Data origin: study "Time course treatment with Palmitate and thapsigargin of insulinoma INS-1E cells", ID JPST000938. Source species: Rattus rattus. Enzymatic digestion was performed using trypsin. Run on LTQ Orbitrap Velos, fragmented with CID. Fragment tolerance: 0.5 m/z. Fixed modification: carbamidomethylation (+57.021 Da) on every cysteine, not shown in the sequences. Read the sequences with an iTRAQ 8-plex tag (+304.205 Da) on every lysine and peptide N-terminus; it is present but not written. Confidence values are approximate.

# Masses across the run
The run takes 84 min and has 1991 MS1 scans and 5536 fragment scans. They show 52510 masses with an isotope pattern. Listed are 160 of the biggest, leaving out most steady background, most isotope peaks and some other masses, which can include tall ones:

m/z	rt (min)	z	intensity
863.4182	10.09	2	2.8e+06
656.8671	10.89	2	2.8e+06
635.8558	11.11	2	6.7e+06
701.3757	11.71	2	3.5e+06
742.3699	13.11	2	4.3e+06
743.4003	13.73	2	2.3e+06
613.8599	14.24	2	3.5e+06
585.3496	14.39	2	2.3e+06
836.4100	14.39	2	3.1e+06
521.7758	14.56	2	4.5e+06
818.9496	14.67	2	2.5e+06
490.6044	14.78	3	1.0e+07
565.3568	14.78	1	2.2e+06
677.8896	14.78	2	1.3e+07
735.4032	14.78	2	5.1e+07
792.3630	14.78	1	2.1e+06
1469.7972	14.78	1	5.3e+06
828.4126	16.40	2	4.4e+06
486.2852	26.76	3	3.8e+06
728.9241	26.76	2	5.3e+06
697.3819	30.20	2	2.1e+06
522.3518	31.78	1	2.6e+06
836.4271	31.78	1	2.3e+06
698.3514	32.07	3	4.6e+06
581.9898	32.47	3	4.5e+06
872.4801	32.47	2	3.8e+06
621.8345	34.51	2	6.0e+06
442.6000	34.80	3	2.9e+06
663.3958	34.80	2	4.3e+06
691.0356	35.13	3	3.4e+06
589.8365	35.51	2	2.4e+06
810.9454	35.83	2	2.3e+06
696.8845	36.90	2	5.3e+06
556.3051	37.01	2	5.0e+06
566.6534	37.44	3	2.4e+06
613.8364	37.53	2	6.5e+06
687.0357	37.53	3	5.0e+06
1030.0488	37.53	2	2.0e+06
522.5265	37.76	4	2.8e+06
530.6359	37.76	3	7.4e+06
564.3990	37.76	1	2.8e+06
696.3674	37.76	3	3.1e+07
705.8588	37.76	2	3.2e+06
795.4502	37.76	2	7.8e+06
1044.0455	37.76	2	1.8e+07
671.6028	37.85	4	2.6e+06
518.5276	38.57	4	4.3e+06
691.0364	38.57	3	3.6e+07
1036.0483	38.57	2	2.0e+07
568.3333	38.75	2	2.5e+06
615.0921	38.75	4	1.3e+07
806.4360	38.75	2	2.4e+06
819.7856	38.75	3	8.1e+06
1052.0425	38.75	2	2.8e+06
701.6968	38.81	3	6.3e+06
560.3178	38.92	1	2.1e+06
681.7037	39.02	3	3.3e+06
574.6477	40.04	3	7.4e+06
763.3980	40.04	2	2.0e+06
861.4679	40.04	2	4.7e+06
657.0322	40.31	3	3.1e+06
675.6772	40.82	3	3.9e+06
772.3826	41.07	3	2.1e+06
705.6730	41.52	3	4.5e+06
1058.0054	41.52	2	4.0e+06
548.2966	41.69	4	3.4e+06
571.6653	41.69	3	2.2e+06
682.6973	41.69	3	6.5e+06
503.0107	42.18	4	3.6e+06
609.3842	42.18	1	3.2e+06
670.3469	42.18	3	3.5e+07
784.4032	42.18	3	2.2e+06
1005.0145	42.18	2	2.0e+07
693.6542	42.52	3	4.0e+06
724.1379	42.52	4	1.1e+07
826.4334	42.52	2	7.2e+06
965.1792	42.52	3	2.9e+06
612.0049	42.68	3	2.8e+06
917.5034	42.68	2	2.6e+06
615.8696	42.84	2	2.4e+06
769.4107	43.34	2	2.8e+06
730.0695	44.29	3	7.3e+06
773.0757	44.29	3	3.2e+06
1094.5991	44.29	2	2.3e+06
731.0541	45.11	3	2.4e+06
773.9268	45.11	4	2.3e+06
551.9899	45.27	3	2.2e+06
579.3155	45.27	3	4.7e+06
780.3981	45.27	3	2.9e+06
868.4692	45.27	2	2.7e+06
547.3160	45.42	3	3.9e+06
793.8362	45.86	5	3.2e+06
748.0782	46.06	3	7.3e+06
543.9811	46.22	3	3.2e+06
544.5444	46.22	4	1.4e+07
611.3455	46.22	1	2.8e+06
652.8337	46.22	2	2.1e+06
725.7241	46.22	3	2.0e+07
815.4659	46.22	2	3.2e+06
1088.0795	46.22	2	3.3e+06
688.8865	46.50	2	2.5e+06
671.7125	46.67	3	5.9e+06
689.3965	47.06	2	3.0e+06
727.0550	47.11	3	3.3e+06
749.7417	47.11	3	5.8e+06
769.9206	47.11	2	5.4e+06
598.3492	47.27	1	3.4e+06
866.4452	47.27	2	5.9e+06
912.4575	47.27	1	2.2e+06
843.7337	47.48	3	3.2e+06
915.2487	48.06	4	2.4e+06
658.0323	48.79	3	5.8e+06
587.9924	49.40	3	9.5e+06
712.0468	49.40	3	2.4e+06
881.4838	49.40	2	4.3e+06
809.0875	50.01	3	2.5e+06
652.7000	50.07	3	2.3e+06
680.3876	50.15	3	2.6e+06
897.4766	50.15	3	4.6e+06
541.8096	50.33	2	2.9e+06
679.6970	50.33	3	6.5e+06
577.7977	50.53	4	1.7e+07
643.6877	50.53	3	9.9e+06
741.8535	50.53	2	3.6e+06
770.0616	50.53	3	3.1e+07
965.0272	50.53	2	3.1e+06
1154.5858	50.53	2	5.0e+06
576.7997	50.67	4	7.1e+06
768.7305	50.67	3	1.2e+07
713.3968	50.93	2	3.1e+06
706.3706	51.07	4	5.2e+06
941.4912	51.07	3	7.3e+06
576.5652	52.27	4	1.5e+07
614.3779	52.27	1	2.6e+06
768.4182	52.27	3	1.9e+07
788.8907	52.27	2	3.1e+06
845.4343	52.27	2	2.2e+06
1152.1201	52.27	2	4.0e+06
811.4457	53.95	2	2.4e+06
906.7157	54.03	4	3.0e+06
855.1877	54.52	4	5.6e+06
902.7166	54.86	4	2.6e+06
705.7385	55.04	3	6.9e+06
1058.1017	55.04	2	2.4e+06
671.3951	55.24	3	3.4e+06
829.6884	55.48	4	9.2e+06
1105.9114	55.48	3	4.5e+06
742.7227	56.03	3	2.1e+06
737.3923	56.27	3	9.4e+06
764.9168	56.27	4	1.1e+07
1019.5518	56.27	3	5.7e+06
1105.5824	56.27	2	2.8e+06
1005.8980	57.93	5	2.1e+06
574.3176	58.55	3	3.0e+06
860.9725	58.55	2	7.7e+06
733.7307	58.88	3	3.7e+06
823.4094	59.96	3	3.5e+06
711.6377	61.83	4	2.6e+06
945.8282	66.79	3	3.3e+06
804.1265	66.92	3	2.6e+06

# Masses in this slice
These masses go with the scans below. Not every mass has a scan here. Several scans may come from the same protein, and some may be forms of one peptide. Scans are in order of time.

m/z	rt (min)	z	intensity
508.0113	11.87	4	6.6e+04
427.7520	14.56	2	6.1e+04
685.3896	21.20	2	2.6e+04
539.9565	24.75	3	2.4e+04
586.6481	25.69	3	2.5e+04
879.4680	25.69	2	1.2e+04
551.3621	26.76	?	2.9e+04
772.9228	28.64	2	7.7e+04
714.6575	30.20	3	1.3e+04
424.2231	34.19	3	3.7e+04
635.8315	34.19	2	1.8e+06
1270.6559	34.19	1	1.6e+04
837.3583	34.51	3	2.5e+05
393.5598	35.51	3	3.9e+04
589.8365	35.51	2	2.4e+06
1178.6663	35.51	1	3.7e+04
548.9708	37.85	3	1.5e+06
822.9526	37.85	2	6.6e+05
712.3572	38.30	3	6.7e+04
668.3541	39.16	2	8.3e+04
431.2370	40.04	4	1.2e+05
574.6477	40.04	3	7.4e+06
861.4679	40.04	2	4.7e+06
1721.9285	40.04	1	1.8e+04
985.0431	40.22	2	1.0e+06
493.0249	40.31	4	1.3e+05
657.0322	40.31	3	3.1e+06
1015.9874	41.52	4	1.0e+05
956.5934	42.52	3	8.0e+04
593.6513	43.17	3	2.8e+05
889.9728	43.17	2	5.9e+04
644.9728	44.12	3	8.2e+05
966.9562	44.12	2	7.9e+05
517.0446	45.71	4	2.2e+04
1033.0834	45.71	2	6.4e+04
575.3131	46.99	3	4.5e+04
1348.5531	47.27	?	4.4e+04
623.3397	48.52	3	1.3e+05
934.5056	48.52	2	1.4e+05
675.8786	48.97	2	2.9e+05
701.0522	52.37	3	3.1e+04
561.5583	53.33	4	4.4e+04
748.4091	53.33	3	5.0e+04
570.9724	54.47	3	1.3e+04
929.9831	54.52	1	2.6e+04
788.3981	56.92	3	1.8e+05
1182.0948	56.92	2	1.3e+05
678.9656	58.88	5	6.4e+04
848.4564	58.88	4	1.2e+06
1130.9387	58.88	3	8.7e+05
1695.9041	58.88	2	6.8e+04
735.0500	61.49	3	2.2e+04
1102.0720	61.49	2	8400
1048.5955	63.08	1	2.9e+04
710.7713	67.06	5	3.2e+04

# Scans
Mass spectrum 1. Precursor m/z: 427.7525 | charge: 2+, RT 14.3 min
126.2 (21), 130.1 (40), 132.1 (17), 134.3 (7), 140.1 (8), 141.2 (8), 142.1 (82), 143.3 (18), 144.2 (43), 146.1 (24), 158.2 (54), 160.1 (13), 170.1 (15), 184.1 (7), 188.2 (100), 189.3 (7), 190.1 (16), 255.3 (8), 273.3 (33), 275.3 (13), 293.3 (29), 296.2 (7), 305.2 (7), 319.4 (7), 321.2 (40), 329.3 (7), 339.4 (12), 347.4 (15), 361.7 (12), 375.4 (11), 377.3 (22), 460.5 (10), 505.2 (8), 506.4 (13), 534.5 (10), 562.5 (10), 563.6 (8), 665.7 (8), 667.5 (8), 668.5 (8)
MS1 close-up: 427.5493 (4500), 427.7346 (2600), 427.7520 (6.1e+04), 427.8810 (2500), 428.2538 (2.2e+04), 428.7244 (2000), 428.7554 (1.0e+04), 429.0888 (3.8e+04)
First choice: unidentified

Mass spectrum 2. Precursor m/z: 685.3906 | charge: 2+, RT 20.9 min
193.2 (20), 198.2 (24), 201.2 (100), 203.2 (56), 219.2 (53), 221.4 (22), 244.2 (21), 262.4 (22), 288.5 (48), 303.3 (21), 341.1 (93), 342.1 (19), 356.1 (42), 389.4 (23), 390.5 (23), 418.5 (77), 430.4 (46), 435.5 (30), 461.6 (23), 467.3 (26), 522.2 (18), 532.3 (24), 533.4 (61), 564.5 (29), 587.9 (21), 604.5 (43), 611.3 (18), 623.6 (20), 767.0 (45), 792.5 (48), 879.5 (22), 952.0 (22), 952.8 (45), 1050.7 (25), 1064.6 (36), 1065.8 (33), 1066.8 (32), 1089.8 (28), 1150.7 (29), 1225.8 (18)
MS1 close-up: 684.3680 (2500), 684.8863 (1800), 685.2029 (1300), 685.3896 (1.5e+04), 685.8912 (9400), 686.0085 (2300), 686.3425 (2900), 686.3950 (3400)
First choice: LDEEAGK
Conf.: 75%
Lower-ranked matches: none found
From: Similar to RIKEN cDNA 1810054G18 (Predicted), isoform CRA_a (Lin37, A6J9Y6, Rattus norvegicus), if the peptide is right
Ions assigned: 418.5 -> b1, 533.4 -> b2, 952.8 -> y6

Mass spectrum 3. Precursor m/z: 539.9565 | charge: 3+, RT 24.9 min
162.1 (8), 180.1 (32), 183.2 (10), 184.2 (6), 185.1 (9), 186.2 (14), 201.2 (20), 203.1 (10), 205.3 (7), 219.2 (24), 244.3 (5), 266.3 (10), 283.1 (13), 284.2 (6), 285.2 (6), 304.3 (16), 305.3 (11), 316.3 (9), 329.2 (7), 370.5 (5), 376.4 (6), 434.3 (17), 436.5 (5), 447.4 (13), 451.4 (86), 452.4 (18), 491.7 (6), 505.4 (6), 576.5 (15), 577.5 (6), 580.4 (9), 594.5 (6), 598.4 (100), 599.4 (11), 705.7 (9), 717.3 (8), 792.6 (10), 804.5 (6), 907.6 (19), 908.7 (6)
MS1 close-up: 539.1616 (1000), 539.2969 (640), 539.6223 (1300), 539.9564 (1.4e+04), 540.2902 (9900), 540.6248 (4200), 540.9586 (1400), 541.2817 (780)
First choice: no reliable match

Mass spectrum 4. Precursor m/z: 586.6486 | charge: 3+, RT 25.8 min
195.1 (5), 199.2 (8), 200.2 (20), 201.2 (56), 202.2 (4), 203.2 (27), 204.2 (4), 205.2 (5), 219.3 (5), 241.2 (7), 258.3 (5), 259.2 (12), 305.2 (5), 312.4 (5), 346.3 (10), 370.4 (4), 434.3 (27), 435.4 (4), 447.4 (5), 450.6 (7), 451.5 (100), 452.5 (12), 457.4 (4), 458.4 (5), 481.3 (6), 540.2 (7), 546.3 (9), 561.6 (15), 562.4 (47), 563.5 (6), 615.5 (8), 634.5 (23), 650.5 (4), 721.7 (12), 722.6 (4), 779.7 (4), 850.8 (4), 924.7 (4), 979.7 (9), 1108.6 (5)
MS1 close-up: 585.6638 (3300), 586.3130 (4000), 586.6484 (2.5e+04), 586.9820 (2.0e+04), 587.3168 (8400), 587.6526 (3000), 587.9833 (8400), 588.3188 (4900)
First choice: ESLSEEEAQK
Conf.: 99%
Lower-ranked matches: none found
From: Arsenite-resistance protein 2 (Srrt, A0A8I6AM26, Rattus norvegicus)
Ions assigned: 451.5 -> y1, 562.4 -> y2-NH3 or y7(2+), 434.3 -> b1, 634.5 -> b3, 561.6 -> y2-H2O, 452.5 -> y1+i, 721.7 -> b4, 979.7 -> b6, 1108.6 -> b7, 435.4 -> b1+i, 722.6 -> b4+i, 650.5 -> y3, 779.7 -> y4

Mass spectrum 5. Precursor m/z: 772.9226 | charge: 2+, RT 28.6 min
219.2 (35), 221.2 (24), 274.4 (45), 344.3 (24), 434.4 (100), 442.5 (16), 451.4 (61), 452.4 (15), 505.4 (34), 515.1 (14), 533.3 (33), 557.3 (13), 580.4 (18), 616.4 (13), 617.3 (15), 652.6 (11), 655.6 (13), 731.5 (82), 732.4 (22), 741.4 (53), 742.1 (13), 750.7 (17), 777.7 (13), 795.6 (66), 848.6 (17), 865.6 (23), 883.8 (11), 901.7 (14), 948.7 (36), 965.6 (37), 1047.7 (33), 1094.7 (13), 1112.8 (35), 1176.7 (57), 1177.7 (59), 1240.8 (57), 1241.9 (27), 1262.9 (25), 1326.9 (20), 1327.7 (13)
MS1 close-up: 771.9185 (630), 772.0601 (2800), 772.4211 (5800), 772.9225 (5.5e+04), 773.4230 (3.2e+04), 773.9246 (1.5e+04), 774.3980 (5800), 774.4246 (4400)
First choice: EVM(+15.99)DGLEK
Conf.: 99%
Lower-ranked matches: none found
From: DNA mismatch repair protein Msh2 (Msh2, P54275, Rattus norvegicus)
Ions assigned: 434.4 -> b1, 795.6 -> b4, 451.4 -> y1, 965.6 -> b6, 505.4 -> a2, 533.3 -> b2, 865.6 -> y5, 580.4 -> y2, 848.6 -> y5-NH3, 750.7 -> y4, 452.4 -> y1+i, 1094.7 -> b7, 777.7 -> b4-H2O, 652.6 -> a3

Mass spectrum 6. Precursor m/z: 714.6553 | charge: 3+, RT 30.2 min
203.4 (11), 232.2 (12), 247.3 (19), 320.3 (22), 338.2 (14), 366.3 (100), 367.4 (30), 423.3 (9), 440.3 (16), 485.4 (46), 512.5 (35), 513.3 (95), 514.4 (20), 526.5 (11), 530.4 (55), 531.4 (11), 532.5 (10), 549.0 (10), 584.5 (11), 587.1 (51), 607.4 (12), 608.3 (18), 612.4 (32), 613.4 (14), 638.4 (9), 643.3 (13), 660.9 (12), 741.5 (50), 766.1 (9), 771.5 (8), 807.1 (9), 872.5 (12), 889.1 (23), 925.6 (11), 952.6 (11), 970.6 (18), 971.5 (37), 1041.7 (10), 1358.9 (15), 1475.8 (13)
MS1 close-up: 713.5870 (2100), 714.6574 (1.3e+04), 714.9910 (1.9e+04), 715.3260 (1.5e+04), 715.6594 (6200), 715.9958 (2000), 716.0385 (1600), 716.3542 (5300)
First choice: unassigned

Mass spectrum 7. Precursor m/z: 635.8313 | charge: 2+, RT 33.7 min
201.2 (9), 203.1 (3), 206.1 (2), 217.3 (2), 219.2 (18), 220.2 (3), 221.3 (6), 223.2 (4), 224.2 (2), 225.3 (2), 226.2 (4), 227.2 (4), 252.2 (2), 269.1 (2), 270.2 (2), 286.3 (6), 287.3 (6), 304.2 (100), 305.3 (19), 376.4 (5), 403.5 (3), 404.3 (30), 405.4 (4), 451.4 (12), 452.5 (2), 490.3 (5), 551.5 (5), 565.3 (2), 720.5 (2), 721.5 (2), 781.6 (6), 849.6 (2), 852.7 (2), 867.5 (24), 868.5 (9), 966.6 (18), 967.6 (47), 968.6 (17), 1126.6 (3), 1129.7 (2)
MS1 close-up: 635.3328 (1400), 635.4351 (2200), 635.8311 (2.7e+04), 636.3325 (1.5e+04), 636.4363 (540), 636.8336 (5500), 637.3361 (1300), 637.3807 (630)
First choice: VFTEADER
Conf.: 99%
Lower-ranked matches: none found
From: Phospholipase A-2-activating protein (Plaa, P54319, Rattus norvegicus)
Ions assigned: 304.2 -> y2, 967.6 -> b6, 404.3 -> b1, 867.5 -> y7, 968.6 -> b6+i, 868.5 -> y7+i, 286.3 -> y2-H2O, 781.6 -> b4, 490.3 -> y4, 376.4 -> a1, 551.5 -> b2, 405.4 -> b1+i, 720.5 -> y6, 852.7 -> b5

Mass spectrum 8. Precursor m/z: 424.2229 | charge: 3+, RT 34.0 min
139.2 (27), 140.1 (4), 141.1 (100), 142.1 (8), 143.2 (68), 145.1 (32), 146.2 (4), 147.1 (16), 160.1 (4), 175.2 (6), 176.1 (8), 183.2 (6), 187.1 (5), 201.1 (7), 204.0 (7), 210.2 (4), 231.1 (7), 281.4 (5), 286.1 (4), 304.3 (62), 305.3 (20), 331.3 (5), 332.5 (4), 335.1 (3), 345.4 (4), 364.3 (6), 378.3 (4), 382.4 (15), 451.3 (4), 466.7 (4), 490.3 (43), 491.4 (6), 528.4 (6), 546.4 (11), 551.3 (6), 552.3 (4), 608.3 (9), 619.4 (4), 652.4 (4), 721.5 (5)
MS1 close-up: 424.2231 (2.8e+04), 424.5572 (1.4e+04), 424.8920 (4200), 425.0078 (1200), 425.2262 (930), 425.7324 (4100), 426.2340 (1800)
The same neutral mass as scan 7, at another charge and at about the same time. Recurring here: that scan's b2, y2 and y4.
First choice: VFTEADER
Conf.: 99%
Lower-ranked matches: none found
From: Phospholipase A-2-activating protein (Plaa, P54319, Rattus norvegicus)
Ions assigned: 304.3 -> y2, 490.3 -> y4, 382.4 -> b4-H2O(2+), 551.3 -> b2, 175.2 -> y1, 491.4 -> y4+i, 652.4 -> b3, 619.4 -> y5

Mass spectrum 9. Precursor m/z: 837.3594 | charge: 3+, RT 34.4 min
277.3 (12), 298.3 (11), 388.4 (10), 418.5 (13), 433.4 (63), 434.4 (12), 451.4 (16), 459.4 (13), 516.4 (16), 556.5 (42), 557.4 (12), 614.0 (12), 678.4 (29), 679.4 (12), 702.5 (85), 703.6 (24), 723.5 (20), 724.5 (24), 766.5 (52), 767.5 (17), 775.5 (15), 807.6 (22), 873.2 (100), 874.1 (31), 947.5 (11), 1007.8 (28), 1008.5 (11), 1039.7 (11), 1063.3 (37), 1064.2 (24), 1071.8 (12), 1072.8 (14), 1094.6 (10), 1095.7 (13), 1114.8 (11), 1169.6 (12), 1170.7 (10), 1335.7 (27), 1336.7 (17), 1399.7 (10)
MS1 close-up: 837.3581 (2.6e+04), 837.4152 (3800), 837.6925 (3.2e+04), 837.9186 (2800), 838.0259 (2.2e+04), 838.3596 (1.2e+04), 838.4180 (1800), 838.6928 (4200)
First choice: QM(+15.99)ADGGW(+31.99)GEDFESCEQRR
Conf.: 35%
Lower-ranked matches: none found
From: Lanosterol synthase (Lss, P48450, Rattus norvegicus), if the peptide is right
Ions assigned: 873.2 -> y14(2+), 433.4 -> b1, 766.5 -> b4, 556.5 -> y8(2+), 678.4 -> y10(2+), 767.5 -> b4+i, 418.5 -> y6(2+), 459.4 -> y3, 614.0 -> y9(2+), 434.4 -> b1+i, 1039.7 -> y17(2+), 947.5 -> y7-NH3, 1094.6 -> y8-NH3, 1399.7 -> b10

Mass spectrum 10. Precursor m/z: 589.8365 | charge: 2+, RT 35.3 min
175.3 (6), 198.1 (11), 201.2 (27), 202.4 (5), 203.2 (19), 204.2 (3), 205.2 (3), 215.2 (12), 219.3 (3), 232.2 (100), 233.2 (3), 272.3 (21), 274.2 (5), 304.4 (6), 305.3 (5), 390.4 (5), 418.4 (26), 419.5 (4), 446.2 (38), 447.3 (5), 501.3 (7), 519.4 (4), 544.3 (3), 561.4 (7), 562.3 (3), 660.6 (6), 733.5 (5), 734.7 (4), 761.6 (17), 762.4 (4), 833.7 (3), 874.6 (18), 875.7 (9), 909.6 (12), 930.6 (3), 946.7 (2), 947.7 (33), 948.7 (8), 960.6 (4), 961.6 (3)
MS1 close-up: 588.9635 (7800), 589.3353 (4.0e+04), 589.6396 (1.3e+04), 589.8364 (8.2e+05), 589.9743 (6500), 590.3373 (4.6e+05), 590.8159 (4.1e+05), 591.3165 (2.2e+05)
First choice: LTVDVDGR
Conf.: 99%
Lower-ranked matches: none found
From: tRNA (cytosine(34)-C(5))-methyltransferase (Nsun2, D4A3S8, Rattus norvegicus)
Ions assigned: 232.2 -> y2, 446.2 -> y4, 947.7 -> b6, 418.4 -> b1, 272.3 -> y5-H2O(2+), 761.6 -> y7, 215.2 -> y2-NH3, 948.7 -> b6+i, 561.4 -> y5, 501.3 -> b2-H2O, 175.3 -> y1, 660.6 -> y6, 733.5 -> b4, 447.3 -> y4+i, 390.4 -> a1, 519.4 -> b2, 419.5 -> b1+i, 544.3 -> y5-NH3, 562.3 -> y5+i

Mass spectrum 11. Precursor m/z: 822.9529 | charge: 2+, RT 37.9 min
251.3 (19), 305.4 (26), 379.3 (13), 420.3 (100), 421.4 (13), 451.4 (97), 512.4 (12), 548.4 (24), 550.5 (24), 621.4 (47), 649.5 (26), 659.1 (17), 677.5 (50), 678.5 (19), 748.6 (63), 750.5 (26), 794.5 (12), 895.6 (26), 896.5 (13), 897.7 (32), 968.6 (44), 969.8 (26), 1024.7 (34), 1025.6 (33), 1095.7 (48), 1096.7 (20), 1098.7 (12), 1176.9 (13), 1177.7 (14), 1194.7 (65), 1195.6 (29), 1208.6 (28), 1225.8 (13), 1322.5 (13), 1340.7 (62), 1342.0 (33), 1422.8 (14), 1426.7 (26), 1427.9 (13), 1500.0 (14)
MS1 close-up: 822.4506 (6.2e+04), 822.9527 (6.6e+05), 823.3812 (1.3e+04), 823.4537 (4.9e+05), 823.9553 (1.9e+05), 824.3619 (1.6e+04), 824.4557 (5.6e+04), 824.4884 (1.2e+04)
First choice: DQEAFEAVK
Conf.: 99%
Lower-ranked matches: none found
From: Structural maintenance of chromosomes protein (Smc2, D4A5Q2, Rattus norvegicus)
Ions assigned: 420.3 -> b1, 451.4 -> y1, 1194.7 -> b8, 748.6 -> b4, 677.5 -> b3, 1095.7 -> b7, 621.4 -> y3, 968.6 -> y6, 1024.7 -> b6, 897.7 -> y5, 1195.6 -> b8+i, 1208.6 -> y8-NH3, 750.5 -> y4, 895.6 -> b5, 649.5 -> a3, 969.8 -> y6+i, 550.5 -> y2, 548.4 -> b2, 1096.7 -> b7+i, 678.5 -> b3+i, 1177.7 -> b8-NH3, 896.5 -> b5+i, 1225.8 -> y8, 421.4 -> b1+i

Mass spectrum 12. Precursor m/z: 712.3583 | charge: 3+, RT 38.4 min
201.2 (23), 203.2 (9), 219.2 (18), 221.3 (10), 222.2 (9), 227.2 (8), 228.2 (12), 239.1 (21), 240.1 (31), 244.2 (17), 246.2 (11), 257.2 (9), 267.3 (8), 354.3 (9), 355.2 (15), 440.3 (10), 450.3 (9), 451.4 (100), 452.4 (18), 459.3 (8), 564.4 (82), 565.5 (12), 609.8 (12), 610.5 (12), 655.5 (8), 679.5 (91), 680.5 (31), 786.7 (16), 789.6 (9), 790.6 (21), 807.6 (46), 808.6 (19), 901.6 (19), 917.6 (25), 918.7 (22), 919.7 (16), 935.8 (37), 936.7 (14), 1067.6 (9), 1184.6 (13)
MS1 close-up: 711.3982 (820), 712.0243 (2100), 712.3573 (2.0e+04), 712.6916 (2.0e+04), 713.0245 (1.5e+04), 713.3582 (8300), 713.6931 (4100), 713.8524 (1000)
First choice: no reliable match

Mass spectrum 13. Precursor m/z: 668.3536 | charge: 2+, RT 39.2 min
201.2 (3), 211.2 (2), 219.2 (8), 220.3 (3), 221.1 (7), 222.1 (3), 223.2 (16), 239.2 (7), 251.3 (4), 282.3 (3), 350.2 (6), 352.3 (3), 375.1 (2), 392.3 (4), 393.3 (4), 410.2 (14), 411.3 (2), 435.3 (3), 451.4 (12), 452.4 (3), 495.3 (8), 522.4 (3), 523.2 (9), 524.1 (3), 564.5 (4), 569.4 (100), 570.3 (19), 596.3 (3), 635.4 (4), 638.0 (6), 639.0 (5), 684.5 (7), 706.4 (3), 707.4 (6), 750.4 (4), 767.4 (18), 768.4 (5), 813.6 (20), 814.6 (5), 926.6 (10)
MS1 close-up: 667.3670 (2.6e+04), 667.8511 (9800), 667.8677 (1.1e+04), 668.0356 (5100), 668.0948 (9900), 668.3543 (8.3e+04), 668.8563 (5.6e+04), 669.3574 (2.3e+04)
First choice: unidentified

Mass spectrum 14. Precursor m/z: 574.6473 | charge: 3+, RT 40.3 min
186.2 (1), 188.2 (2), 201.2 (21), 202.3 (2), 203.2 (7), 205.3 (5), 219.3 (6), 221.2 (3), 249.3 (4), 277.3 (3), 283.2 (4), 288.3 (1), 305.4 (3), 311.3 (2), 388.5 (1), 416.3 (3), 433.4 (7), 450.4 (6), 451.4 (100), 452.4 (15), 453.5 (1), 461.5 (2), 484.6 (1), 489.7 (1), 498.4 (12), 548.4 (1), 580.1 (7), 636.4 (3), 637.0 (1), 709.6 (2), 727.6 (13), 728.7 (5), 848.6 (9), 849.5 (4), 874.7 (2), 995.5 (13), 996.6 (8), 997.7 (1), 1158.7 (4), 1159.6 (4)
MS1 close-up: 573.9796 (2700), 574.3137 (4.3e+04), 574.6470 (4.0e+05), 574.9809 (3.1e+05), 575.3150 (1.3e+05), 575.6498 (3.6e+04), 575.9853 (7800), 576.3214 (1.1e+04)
First choice: QDGDQFYIK
Conf.: 99%
Lower-ranked matches: none found
From: Cellular retinoic acid-binding protein 1 (Crabp1, P62966, Rattus norvegicus)
Ions assigned: 451.4 -> y1, 452.4 -> y1+i, 995.5 -> b6, 727.6 -> y3, 498.4 -> b6(2+), 848.6 -> b5, 996.6 -> b6+i, 580.1 -> b7(2+), 728.7 -> y3+i, 1158.7 -> b7, 1159.6 -> b7+i, 849.5 -> b5+i, 709.6 -> y3-H2O, 874.7 -> y4, 548.4 -> b2

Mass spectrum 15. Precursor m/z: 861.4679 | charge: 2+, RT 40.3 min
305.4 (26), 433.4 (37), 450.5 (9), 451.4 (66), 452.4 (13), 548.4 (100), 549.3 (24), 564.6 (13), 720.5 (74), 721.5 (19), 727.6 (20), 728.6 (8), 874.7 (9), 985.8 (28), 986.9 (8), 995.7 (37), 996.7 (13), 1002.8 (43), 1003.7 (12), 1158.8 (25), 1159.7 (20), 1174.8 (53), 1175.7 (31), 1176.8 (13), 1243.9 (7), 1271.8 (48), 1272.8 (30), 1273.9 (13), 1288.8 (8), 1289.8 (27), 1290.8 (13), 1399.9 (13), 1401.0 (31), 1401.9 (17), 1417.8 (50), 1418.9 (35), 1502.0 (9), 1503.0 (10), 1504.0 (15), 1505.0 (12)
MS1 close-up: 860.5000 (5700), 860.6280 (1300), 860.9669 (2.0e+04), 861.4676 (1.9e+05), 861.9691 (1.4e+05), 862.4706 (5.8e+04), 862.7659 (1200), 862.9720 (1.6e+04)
Same neutral mass as scan 14, at another charge and at about the same time. Recurring here: that scan's b2, b6, b7, y1, y3 and y4.
First choice: QDGDQFYIK
Conf.: 99%
Lower-ranked matches: none found
From: Cellular retinoic acid-binding protein 1 (Crabp1, P62966, Rattus norvegicus)
Ions assigned: 548.4 -> b2, 720.5 -> b4, 451.4 -> y1, 1174.8 -> y7, 1271.8 -> b8, 1002.8 -> y5, 433.4 -> b1, 995.7 -> b6, 1175.7 -> y7+i, 1272.8 -> b8+i, 1289.8 -> y8, 1158.8 -> b7, 549.3 -> b2+i, 1159.7 -> b7+i, 727.6 -> y3, 721.5 -> b4+i, 996.7 -> b6+i, 564.6 -> y2, 452.4 -> y1+i, 1290.8 -> y8+i, 1003.7 -> y5+i, 874.7 -> y4, 728.6 -> y3+i, 1243.9 -> a8

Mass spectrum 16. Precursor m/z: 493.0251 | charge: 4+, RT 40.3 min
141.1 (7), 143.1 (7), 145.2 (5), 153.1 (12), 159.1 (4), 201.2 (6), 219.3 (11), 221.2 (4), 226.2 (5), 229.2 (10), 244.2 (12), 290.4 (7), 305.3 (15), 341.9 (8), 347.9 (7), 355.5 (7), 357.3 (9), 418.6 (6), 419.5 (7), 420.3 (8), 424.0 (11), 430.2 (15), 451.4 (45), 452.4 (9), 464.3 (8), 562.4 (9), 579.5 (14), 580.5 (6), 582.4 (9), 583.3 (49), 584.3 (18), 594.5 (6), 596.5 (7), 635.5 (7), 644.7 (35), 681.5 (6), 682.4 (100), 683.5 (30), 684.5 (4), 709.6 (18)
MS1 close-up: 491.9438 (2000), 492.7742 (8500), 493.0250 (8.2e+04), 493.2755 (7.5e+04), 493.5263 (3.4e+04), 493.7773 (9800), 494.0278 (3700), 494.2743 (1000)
First choice: DYVPPTANLDQK
Conf.: 99%
Lower-ranked matches: none found
From: Staphylococcal nuclease domain-containing protein 1 (Snd1, Q66X93, Rattus norvegicus)
Ions assigned: 682.4 -> b3, 583.3 -> b2, 451.4 -> y1, 644.7 -> y9(2+), 683.5 -> b3+i, 584.3 -> b2+i, 579.5 -> y2, 452.4 -> y1+i, 562.4 -> y2-NH3, 420.3 -> b1, 290.4 -> y2(2+), 347.9 -> y3(2+), 635.5 -> y9-H2O(2+), 580.5 -> y2+i, 226.2 -> y1(2+)

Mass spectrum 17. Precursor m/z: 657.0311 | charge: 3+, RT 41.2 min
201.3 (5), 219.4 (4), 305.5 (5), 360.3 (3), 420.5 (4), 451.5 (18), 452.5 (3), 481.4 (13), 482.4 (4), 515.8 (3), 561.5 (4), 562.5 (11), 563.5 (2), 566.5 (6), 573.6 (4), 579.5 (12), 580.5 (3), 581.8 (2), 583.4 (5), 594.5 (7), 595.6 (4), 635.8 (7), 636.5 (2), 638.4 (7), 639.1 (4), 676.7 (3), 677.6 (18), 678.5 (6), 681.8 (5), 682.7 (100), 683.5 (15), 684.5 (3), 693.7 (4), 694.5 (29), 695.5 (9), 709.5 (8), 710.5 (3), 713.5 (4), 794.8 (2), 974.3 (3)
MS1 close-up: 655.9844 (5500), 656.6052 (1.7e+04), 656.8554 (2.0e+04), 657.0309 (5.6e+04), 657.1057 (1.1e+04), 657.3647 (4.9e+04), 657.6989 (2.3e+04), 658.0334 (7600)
The same neutral mass as scan 16, in a different charge state. The peaks in common include scan 16's b1, b2, b3, y1 and y2.
First choice: DYVPPTANLDQK
Conf.: 99%
Lower-ranked matches: none found
From: Staphylococcal nuclease domain-containing protein 1 (Snd1, Q66X93, Rattus norvegicus)
Ions assigned: 682.7 -> b3, 694.5 -> y3, 451.5 -> y1, 677.6 -> y3-NH3, 683.5 -> b3+i, 579.5 -> y2, 562.5 -> y2-NH3, 695.5 -> y3+i, 678.5 -> y3-NH3+i, 583.4 -> b2, 420.5 -> b1, 561.5 -> y2-H2O, 452.5 -> y1+i, 580.5 -> y2+i, 563.5 -> y2-NH3+i

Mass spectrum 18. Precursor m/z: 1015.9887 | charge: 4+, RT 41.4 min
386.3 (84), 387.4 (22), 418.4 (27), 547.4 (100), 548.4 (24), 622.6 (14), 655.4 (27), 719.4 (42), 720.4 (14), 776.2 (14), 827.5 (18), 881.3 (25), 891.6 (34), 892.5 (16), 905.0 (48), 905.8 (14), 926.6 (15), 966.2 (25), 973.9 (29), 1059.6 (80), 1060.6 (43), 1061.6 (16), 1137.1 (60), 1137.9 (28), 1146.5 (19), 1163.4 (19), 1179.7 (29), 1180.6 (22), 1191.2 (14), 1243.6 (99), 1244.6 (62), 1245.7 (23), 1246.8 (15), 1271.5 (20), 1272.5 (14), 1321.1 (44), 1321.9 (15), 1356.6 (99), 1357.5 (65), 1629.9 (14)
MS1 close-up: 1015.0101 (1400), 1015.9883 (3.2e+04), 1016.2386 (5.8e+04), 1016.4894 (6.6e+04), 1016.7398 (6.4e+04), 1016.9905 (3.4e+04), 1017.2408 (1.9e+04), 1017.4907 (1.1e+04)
First choice: LEPRPPVTEVPYRNQEDSEVAPSCVGDM(+31.99)ADNPR
Conf.: 35%
Lower-ranked matches: none found
From: Septin-9 (Sept9, B2GVB4, Rattus norvegicus), if the peptide is right
Ions assigned: 547.4 -> b2, 1356.6 -> b21(2+), 386.3 -> y3, 1321.1 -> b20(2+), 418.4 -> b1, 966.2 -> b23(3+), 548.4 -> b2+i, 387.4 -> y3+i, 1271.5 -> y22(2+) or b19(2+), 1163.4 -> b17(2+), 926.6 -> y17(2+), 776.2 -> b17(3+)

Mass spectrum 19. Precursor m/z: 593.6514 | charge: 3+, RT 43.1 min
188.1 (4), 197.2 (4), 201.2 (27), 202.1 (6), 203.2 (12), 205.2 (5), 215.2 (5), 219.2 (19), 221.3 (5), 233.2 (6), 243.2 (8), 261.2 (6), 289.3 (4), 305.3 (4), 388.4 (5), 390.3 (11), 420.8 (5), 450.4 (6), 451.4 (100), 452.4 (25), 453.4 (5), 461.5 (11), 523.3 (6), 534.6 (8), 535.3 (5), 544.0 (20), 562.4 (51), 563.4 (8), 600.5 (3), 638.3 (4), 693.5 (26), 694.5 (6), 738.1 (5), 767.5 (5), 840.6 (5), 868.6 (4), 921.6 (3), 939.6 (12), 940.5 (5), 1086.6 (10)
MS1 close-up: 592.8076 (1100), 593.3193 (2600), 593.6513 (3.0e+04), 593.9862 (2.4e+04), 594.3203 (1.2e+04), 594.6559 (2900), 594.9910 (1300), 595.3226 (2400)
First choice: FADETAM(+15.99)LEK
Conf.: 99%
Lower-ranked matches: none found
From: PrdX deacylase domain-containing protein 1 (Prorsd1, A0ABZ3NNM8, Rattus norvegicus)
Ions assigned: 451.4 -> y1, 562.4 -> y2-H2O or y7-H2O(2+), 693.5 -> y3, 544.0 -> b7(2+), 939.6 -> b6, 461.5 -> b6-H2O(2+), 1086.6 -> b7, 694.5 -> y3+i, 523.3 -> b2, 767.5 -> b4, 840.6 -> y4, 420.8 -> y4(2+), 940.5 -> b6+i, 868.6 -> b5, 638.3 -> b3, 921.6 -> b6-H2O, 600.5 -> b8(2+)

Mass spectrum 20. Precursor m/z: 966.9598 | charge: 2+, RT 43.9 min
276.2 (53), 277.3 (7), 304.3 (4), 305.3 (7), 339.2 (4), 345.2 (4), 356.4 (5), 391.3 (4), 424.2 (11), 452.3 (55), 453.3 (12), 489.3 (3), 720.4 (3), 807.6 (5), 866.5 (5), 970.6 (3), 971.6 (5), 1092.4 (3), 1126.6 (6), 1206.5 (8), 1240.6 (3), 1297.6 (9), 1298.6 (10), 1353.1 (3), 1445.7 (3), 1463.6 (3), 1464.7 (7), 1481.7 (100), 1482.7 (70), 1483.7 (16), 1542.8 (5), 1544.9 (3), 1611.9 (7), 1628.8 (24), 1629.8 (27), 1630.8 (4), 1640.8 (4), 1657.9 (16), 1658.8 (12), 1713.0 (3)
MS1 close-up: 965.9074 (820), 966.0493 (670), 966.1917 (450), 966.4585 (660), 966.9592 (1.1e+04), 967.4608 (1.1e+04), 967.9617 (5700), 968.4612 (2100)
First choice: FPSGNYPSCLDDTR
Conf.: 99%
Lower-ranked matches: none found
From: Glutathione S-transferase LANCL1 (Lancl1, Q9QX69, Rattus norvegicus)
Ions assigned: 1481.7 -> y13, 1482.7 -> y13+i, 452.3 -> b1, 276.2 -> y2, 1629.8 -> a12, 1657.9 -> b12, 453.3 -> b1+i, 1658.8 -> b12+i, 424.2 -> a1, 1297.6 -> y11, 1464.7 -> y13-NH3, 866.5 -> y7, 807.6 -> b5, 1542.8 -> b11, 391.3 -> y3, 1640.8 -> b12-NH3, 1463.6 -> y13-H2O, 970.6 -> b6, 1240.6 -> y10, 489.3 -> y4-NH3

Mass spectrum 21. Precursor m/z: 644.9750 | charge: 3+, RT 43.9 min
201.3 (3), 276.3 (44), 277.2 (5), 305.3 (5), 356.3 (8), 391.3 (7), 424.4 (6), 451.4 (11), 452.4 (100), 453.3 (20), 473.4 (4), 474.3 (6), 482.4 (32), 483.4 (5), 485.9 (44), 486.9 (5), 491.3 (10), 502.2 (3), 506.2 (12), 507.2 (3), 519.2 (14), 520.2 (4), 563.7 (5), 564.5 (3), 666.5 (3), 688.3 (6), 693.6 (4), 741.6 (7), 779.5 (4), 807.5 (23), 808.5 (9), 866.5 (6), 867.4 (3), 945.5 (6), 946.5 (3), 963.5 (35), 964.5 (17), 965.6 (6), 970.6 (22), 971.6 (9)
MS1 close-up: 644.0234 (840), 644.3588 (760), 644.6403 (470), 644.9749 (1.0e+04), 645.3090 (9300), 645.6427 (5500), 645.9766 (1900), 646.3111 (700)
Same neutral mass as scan 20, in a different charge state and at about the same time. The peaks in common include that scan's b1, b5, b6, y2, y3 and y7.
First choice: FPSGNYPSCLDDTR
Conf.: 99%
Lower-ranked matches: none found
From: Glutathione S-transferase LANCL1 (Lancl1, Q9QX69, Rattus norvegicus)
Ions assigned: 452.4 -> b1, 276.3 -> y2, 485.9 -> b6(2+), 963.5 -> y8, 482.4 -> y8(2+), 807.5 -> b5, 970.6 -> b6, 453.3 -> b1+i, 964.5 -> y8+i, 506.2 -> y4, 808.5 -> b5+i, 971.6 -> b6+i, 741.6 -> y13(2+), 391.3 -> y3, 945.5 -> y8-H2O, 866.5 -> y7, 424.4 -> a1, 473.4 -> y8-H2O(2+), 779.5 -> y6, 693.6 -> b4, 507.2 -> y4+i, 867.4 -> y7+i

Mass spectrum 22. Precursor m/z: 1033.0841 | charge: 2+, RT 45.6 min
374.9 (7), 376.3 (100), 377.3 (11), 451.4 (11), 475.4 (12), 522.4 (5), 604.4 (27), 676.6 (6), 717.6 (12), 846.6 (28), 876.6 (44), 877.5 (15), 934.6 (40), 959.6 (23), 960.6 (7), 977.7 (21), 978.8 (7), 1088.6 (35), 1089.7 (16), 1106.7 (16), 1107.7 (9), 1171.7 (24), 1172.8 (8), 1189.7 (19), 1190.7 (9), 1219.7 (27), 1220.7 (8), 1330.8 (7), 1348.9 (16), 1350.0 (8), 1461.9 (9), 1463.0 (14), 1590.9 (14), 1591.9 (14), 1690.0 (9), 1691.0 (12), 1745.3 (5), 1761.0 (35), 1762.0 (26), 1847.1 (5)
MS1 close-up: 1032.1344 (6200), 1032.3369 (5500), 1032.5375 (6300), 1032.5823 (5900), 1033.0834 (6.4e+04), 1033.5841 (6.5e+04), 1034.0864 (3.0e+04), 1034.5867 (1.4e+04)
First choice: AVEIEIETPEQAK
Conf.: 99%
Lower-ranked matches: none found
From: XPC complex subunit, DNA damage recognition and repair factor (Xpc, D4A3D8, Rattus norvegicus)
Ions assigned: 376.3 -> b1, 876.6 -> y5, 1088.6 -> b7, 846.6 -> b5, 1219.7 -> y8, 604.4 -> b3, 1171.7 -> b8-H2O, 959.6 -> b6, 977.7 -> y6, 1189.7 -> b8, 1348.9 -> y9, 1106.7 -> y7, 1089.7 -> b7+i, 877.5 -> y5+i, 1590.9 -> y11, 1591.9 -> y11+i, 475.4 -> b2, 717.6 -> b4, 451.4 -> y1, 377.3 -> b1+i, 1690.0 -> y12, 1461.9 -> y10, 1190.7 -> b8+i, 1107.7 -> y7+i, 1220.7 -> y8+i, 1172.8 -> b8-H2O+i, 1350.0 -> y9+i, 1330.8 -> y9-H2O, 978.8 -> y6+i, 522.4 -> y2

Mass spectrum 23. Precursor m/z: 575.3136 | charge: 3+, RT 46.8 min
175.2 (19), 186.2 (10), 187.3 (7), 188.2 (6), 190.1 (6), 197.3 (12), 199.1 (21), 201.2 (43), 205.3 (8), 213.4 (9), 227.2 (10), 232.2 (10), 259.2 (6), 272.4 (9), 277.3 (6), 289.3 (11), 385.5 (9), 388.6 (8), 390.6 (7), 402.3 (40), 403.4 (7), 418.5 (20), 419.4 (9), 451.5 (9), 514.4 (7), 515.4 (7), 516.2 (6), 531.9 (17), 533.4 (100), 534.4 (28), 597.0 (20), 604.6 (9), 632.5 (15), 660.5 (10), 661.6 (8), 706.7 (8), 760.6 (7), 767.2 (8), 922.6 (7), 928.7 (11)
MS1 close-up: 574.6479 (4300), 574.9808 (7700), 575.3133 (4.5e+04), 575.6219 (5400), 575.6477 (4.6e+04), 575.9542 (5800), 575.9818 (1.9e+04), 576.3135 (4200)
First choice: IDVFEREEIGGR
Conf.: 99%
Lower-ranked matches: none found
From: Prenylcysteine oxidase 1 (Pcyox1, Q99ML5, Rattus norvegicus)
Ions assigned: 533.4 -> b2, 402.3 -> y4, 534.4 -> b2+i, 418.5 -> b1, 175.2 -> y1, 632.5 -> b3, 289.3 -> y3, 660.5 -> y6, 232.2 -> y2, 604.6 -> a3, 514.4 -> y5-NH3, 403.4 -> y4+i

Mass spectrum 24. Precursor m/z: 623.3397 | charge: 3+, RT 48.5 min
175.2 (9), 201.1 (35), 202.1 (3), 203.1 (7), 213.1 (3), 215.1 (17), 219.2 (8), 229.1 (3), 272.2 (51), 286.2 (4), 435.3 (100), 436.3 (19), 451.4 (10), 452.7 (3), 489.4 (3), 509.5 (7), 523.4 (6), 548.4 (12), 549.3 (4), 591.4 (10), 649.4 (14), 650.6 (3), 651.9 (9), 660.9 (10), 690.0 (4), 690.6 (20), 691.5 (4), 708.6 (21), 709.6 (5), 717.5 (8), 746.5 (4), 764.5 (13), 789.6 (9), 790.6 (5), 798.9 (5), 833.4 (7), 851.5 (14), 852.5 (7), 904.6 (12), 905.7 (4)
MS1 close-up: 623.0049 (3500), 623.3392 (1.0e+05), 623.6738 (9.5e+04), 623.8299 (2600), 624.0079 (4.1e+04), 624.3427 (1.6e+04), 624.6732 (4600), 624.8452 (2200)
First choice: TGQVVDISDTIYPR
Conf.: 99%
Lower-ranked matches: none found
From: E3 ubiquitin-protein ligase XIAP (Xiap, Q9R0I6, Rattus norvegicus)
Ions assigned: 435.3 -> y3, 272.2 -> y2, 708.6 -> b11-H2O(2+), 690.6 -> b4, 436.3 -> y3+i, 851.5 -> y7, 649.4 -> y5, 764.5 -> y6, 548.4 -> y4, 904.6 -> b6, 591.4 -> b3, 660.9 -> b10(2+), 789.6 -> b5, 651.9 -> b10-H2O(2+), 175.2 -> y1, 717.5 -> b11(2+), 852.5 -> y7+i, 509.5 -> b7(2+), 790.6 -> b5+i, 798.9 -> b12(2+), 905.7 -> b6+i, 746.5 -> y6-H2O, 691.5 -> b4+i, 549.3 -> y4+i, 650.6 -> y5+i

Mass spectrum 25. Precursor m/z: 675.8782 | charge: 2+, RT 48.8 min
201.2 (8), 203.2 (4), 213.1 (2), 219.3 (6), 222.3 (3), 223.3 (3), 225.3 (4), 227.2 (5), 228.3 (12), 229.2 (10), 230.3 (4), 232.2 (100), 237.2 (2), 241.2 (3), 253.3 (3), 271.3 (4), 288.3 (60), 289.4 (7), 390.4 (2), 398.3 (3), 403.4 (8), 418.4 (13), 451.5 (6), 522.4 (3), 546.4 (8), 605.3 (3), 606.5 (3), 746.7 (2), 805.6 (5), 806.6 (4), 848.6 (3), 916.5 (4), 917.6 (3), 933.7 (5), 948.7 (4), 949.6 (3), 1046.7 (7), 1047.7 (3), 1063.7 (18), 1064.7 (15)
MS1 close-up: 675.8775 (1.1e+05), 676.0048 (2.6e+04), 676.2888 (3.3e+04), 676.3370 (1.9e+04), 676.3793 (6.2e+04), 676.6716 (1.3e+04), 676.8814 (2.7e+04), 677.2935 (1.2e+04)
First choice: LQSLSDDLR
Conf.: 99%
Lower-ranked matches: none found
From: Leucine rich repeat containing 40 (Lrrc40, A0A8I6GL58, Rattus norvegicus)
Ions assigned: 288.3 -> y2, 1063.7 -> b7, 1064.7 -> b7+i, 418.4 -> b1, 403.4 -> y3, 546.4 -> b2, 1046.7 -> b7-NH3, 933.7 -> y8, 805.6 -> y7, 916.5 -> y8-NH3, 271.3 -> y2-NH3, 948.7 -> b6, 1047.7 -> b7-NH3+i, 605.3 -> y5, 949.6 -> b6+i, 390.4 -> a1, 746.7 -> b4

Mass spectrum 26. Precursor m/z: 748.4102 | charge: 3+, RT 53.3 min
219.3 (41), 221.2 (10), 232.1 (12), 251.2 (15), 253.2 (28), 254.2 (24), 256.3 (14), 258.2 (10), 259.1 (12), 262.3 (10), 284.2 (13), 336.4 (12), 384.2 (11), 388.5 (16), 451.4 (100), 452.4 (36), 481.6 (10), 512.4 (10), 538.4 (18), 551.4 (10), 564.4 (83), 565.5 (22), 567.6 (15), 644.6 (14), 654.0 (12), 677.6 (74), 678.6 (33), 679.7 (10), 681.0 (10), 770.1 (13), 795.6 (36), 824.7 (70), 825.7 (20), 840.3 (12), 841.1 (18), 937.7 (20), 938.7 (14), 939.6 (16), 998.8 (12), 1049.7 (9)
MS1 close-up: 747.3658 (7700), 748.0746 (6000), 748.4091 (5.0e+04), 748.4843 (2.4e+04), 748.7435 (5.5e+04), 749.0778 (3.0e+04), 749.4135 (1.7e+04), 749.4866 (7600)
First choice: FVEDGSHDDLFLIK
Conf.: 99%
Lower-ranked matches: none found
From: Zinc finger CCHC domain-containing protein 7 (Zcchc7, B1WC15, Rattus norvegicus)
Ions assigned: 451.4 -> y1, 564.4 -> y2, 677.6 -> y3, 824.7 -> y4, 795.6 -> b4, 678.6 -> y3+i, 565.5 -> y2+i, 937.7 -> y5, 825.7 -> y4+i, 939.6 -> b6, 938.7 -> y5+i, 654.0 -> b9(2+), 551.4 -> b2

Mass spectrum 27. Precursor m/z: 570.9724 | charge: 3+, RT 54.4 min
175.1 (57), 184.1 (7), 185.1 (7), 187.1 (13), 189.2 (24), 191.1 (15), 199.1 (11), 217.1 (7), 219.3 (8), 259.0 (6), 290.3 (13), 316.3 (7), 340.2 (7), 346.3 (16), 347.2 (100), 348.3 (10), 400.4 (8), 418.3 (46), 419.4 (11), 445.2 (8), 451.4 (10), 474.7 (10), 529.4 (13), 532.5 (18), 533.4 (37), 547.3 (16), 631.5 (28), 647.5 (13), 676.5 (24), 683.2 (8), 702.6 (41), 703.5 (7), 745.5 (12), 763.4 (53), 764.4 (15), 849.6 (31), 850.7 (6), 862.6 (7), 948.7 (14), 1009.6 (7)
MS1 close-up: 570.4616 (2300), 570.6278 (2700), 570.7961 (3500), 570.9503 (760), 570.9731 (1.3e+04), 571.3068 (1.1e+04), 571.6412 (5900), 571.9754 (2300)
First choice: NLVAFVSEEAGDR
Conf.: 99%
Lower-ranked matches: none found
From: RCG42703, isoform CRA_a (Psmg3, A6K1T8, Rattus norvegicus)
Ions assigned: 347.2 -> y3, 175.1 -> y1, 763.4 -> y7, 418.3 -> y4, 702.6 -> b4, 849.6 -> b5, 631.5 -> b3, 676.5 -> y6, 532.5 -> b2, 547.3 -> y5, 764.4 -> y7+i, 948.7 -> b6, 529.4 -> y5-H2O, 290.3 -> y2, 683.2 -> b10(2+), 400.4 -> y4-H2O, 862.6 -> y8, 1009.6 -> y9, 703.5 -> b4+i, 316.3 -> b3(2+), 850.7 -> b5+i

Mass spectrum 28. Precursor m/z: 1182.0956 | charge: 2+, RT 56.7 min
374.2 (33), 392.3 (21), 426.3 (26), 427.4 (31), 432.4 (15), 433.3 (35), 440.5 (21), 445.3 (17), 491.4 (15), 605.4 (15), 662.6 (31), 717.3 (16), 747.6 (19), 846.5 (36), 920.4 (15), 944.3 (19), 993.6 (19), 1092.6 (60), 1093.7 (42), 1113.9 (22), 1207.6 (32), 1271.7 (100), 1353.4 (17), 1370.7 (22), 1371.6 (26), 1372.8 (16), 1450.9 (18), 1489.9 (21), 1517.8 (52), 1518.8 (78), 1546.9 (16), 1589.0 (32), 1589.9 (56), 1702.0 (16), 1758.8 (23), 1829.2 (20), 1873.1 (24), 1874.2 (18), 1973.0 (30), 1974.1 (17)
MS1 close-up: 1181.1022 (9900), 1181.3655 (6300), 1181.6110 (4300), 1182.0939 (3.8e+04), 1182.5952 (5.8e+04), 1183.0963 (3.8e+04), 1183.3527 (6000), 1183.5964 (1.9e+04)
First choice: SVNGLAFYDW(+31.99)ENTELIR
Conf.: 85%
Lower-ranked matches: none found
From: Coatomer subunit beta' (Copb2, O35142, Rattus norvegicus)
Ions assigned: 1271.7 -> b9, 1092.6 -> y8, 1517.8 -> y11, 1093.7 -> y8+i, 846.5 -> b6, 1589.0 -> y12, 1207.6 -> y9, 662.6 -> b4, 1873.1 -> y15, 1758.8 -> y14, 1370.7 -> y10, 392.3 -> b1, 1489.9 -> b10, 993.6 -> b7, 747.6 -> a5, 1874.2 -> y15+i, 1702.0 -> y13, 605.4 -> b3, 491.4 -> b2

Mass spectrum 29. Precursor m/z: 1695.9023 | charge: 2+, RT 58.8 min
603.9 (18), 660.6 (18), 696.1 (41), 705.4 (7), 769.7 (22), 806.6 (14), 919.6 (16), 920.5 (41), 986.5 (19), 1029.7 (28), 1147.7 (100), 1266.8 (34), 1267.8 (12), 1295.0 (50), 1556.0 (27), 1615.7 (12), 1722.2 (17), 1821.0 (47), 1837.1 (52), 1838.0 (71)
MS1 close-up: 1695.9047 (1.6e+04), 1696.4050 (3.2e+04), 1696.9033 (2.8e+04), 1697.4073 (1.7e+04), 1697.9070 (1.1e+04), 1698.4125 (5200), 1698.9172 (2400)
First choice: GQLTTDQVFPYPSVLNEEQTQFLK
Conf.: 90%
Lower-ranked matches: none found
From: Very long-chain specific acyl-CoA dehydrogenase, mitochondrial (Acadvl, F7FEX1, Rattus norvegicus)
Ions assigned: 1147.7 -> b8, 1838.0 -> b14, 1837.1 -> y13, 1821.0 -> b14-NH3, 920.5 -> b6, 1266.8 -> a9

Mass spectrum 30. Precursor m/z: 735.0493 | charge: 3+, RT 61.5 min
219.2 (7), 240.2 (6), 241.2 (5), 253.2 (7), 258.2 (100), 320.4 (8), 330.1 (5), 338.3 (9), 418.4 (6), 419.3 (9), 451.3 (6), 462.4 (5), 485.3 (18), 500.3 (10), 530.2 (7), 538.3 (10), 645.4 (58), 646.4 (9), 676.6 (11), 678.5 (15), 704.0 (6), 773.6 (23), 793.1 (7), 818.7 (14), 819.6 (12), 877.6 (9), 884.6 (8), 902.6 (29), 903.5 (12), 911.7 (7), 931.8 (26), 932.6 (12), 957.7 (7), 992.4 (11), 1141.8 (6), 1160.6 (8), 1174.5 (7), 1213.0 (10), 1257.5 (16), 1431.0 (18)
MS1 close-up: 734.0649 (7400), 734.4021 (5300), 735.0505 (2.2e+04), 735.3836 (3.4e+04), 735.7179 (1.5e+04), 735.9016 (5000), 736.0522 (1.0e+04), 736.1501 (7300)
First choice: LALTDILEQEQCFYR
Conf.: 99%
Lower-ranked matches: none found
From: Transcription initiation factor TFIID subunit 2 (Taf2, F1LNY6, Rattus norvegicus)
Ions assigned: 645.4 -> y4, 902.6 -> y6, 931.8 -> b6, 773.6 -> y5, 1431.0 -> b10, 485.3 -> y3, 818.7 -> b5, 903.5 -> y6+i, 932.6 -> b6+i, 646.4 -> y4+i, 338.3 -> y2, 320.4 -> y2-H2O, 418.4 -> b1

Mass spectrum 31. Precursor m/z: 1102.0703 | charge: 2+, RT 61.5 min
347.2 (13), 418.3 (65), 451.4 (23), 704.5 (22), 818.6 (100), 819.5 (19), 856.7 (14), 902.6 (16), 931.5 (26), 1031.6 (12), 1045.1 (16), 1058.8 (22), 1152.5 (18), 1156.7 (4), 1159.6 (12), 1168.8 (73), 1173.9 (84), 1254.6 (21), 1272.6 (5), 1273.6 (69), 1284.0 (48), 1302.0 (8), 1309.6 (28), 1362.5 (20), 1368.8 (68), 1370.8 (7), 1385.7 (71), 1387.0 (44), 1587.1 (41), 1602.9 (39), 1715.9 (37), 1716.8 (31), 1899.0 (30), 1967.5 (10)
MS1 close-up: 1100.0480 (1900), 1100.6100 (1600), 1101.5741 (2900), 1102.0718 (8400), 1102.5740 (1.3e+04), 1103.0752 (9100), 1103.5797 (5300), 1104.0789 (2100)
The same neutral mass as scan 30, at another charge and at about the same time. Recurring here: scan 30's b1, b5, b6 and y6.
First choice: LALTDILEQEQCFYR
Conf.: 90%
Lower-ranked matches: none found
From: Transcription initiation factor TFIID subunit 2 (Taf2, F1LNY6, Rattus norvegicus)
Ions assigned: 818.6 -> b5, 1173.9 -> b8, 1385.7 -> y10, 418.3 -> b1, 931.5 -> b6, 1254.6 -> y9-H2O, 819.5 -> b5+i, 902.6 -> y6, 1159.6 -> y8, 1302.0 -> b9, 1272.6 -> y9, 1156.7 -> b8-NH3

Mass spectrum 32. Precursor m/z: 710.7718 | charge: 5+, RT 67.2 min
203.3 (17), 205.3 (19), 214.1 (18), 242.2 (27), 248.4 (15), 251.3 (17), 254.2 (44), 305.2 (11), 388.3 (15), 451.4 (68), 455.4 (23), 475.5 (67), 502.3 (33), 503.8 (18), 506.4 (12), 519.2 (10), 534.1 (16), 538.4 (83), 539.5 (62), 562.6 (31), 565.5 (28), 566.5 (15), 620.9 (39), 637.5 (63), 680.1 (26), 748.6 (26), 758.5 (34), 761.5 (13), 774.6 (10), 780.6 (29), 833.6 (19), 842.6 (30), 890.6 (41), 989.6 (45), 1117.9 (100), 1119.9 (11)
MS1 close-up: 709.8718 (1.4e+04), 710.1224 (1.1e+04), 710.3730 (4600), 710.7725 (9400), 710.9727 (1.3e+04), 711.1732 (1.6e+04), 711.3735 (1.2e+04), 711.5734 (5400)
First choice: no peptide assigned

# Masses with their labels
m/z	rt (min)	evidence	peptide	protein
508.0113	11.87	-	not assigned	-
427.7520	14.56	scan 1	not assigned	-
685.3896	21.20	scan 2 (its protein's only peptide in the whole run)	LDEEAGK (uncertain)	Lin37, if the peptide is right (rests on one peptide)
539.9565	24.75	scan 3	not assigned	-
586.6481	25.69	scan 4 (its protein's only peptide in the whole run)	ESLSEEEAQK	Srrt (rests on one peptide)
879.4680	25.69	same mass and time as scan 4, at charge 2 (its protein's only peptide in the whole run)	ESLSEEEAQK	Srrt (rests on one peptide)
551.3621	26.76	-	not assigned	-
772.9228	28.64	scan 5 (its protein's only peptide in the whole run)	EVM(+15.99)DGLEK	Msh2 (rests on one peptide)
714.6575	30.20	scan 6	not assigned	-
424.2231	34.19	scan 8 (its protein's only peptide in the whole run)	VFTEADER	Plaa (rests on one peptide)
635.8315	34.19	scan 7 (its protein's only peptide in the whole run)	VFTEADER	Plaa (rests on one peptide)
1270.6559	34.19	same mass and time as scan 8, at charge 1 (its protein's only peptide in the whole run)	VFTEADER	Plaa (rests on one peptide)
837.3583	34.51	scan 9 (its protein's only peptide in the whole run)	QM(+15.99)ADGGW(+31.99)GEDFESCEQRR (only a guess)	Lss, if the peptide is right (rests on one peptide)
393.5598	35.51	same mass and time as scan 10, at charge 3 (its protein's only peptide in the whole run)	LTVDVDGR	Nsun2 (rests on one peptide)
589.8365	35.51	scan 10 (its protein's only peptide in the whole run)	LTVDVDGR	Nsun2 (rests on one peptide)
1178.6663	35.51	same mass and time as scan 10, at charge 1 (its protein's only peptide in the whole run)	LTVDVDGR	Nsun2 (rests on one peptide)
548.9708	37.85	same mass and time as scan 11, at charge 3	DQEAFEAVK	Smc2
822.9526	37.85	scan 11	DQEAFEAVK	Smc2
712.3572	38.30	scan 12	not assigned	-
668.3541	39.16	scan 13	not assigned	-
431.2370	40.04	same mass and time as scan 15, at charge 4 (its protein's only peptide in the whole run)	QDGDQFYIK	Crabp1 (rests on one peptide)
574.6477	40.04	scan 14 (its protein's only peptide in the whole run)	QDGDQFYIK	Crabp1 (rests on one peptide)
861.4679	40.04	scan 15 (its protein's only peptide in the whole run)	QDGDQFYIK	Crabp1 (rests on one peptide)
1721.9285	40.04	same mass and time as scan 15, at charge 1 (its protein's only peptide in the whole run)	QDGDQFYIK	Crabp1 (rests on one peptide)
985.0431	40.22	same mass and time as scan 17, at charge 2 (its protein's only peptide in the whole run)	DYVPPTANLDQK	Snd1 (rests on one peptide)
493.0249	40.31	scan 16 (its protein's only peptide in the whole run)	DYVPPTANLDQK	Snd1 (rests on one peptide)
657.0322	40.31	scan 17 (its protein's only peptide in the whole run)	DYVPPTANLDQK	Snd1 (rests on one peptide)
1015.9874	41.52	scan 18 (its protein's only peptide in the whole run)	LEPRPPVTEVPYRNQEDSEVAPSCVGDM(+31.99)ADNPR (only a guess)	Sept9, if the peptide is right (rests on one peptide)
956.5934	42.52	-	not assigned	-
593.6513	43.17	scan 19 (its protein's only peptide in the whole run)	FADETAM(+15.99)LEK	Prorsd1 (rests on one peptide)
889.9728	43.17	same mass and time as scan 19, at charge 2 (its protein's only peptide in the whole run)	FADETAM(+15.99)LEK	Prorsd1 (rests on one peptide)
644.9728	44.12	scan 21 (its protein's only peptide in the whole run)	FPSGNYPSCLDDTR	Lancl1 (rests on one peptide)
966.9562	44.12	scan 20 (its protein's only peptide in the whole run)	FPSGNYPSCLDDTR	Lancl1 (rests on one peptide)
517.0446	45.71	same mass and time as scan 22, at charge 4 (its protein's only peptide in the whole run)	AVEIEIETPEQAK	Xpc (rests on one peptide)
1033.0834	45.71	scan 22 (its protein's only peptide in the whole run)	AVEIEIETPEQAK	Xpc (rests on one peptide)
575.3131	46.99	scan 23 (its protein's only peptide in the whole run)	IDVFEREEIGGR	Pcyox1 (rests on one peptide)
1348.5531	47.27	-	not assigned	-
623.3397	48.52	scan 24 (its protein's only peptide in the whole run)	TGQVVDISDTIYPR	Xiap (rests on one peptide)
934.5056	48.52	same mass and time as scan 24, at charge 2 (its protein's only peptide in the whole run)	TGQVVDISDTIYPR	Xiap (rests on one peptide)
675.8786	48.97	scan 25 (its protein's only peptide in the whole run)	LQSLSDDLR	Lrrc40 (rests on one peptide)
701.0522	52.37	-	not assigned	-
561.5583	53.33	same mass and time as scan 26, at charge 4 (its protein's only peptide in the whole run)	FVEDGSHDDLFLIK	Zcchc7 (rests on one peptide)
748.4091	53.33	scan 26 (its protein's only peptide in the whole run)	FVEDGSHDDLFLIK	Zcchc7 (rests on one peptide)
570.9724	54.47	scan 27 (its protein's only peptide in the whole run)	NLVAFVSEEAGDR	Psmg3 (rests on one peptide)
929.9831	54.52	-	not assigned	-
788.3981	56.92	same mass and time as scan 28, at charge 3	SVNGLAFYDW(+31.99)ENTELIR	Copb2
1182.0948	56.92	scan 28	SVNGLAFYDW(+31.99)ENTELIR	Copb2
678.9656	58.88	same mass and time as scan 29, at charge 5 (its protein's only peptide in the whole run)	GQLTTDQVFPYPSVLNEEQTQFLK	Acadvl (rests on one peptide)
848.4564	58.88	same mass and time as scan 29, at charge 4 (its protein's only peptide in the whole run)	GQLTTDQVFPYPSVLNEEQTQFLK	Acadvl (rests on one peptide)
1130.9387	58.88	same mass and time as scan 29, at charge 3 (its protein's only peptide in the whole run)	GQLTTDQVFPYPSVLNEEQTQFLK	Acadvl (rests on one peptide)
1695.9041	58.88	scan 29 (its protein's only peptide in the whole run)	GQLTTDQVFPYPSVLNEEQTQFLK	Acadvl (rests on one peptide)
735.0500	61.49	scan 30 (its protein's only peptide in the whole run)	LALTDILEQEQCFYR	Taf2 (rests on one peptide)
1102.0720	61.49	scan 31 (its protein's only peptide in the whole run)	LALTDILEQEQCFYR	Taf2 (rests on one peptide)
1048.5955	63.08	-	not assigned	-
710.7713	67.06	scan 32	not assigned	-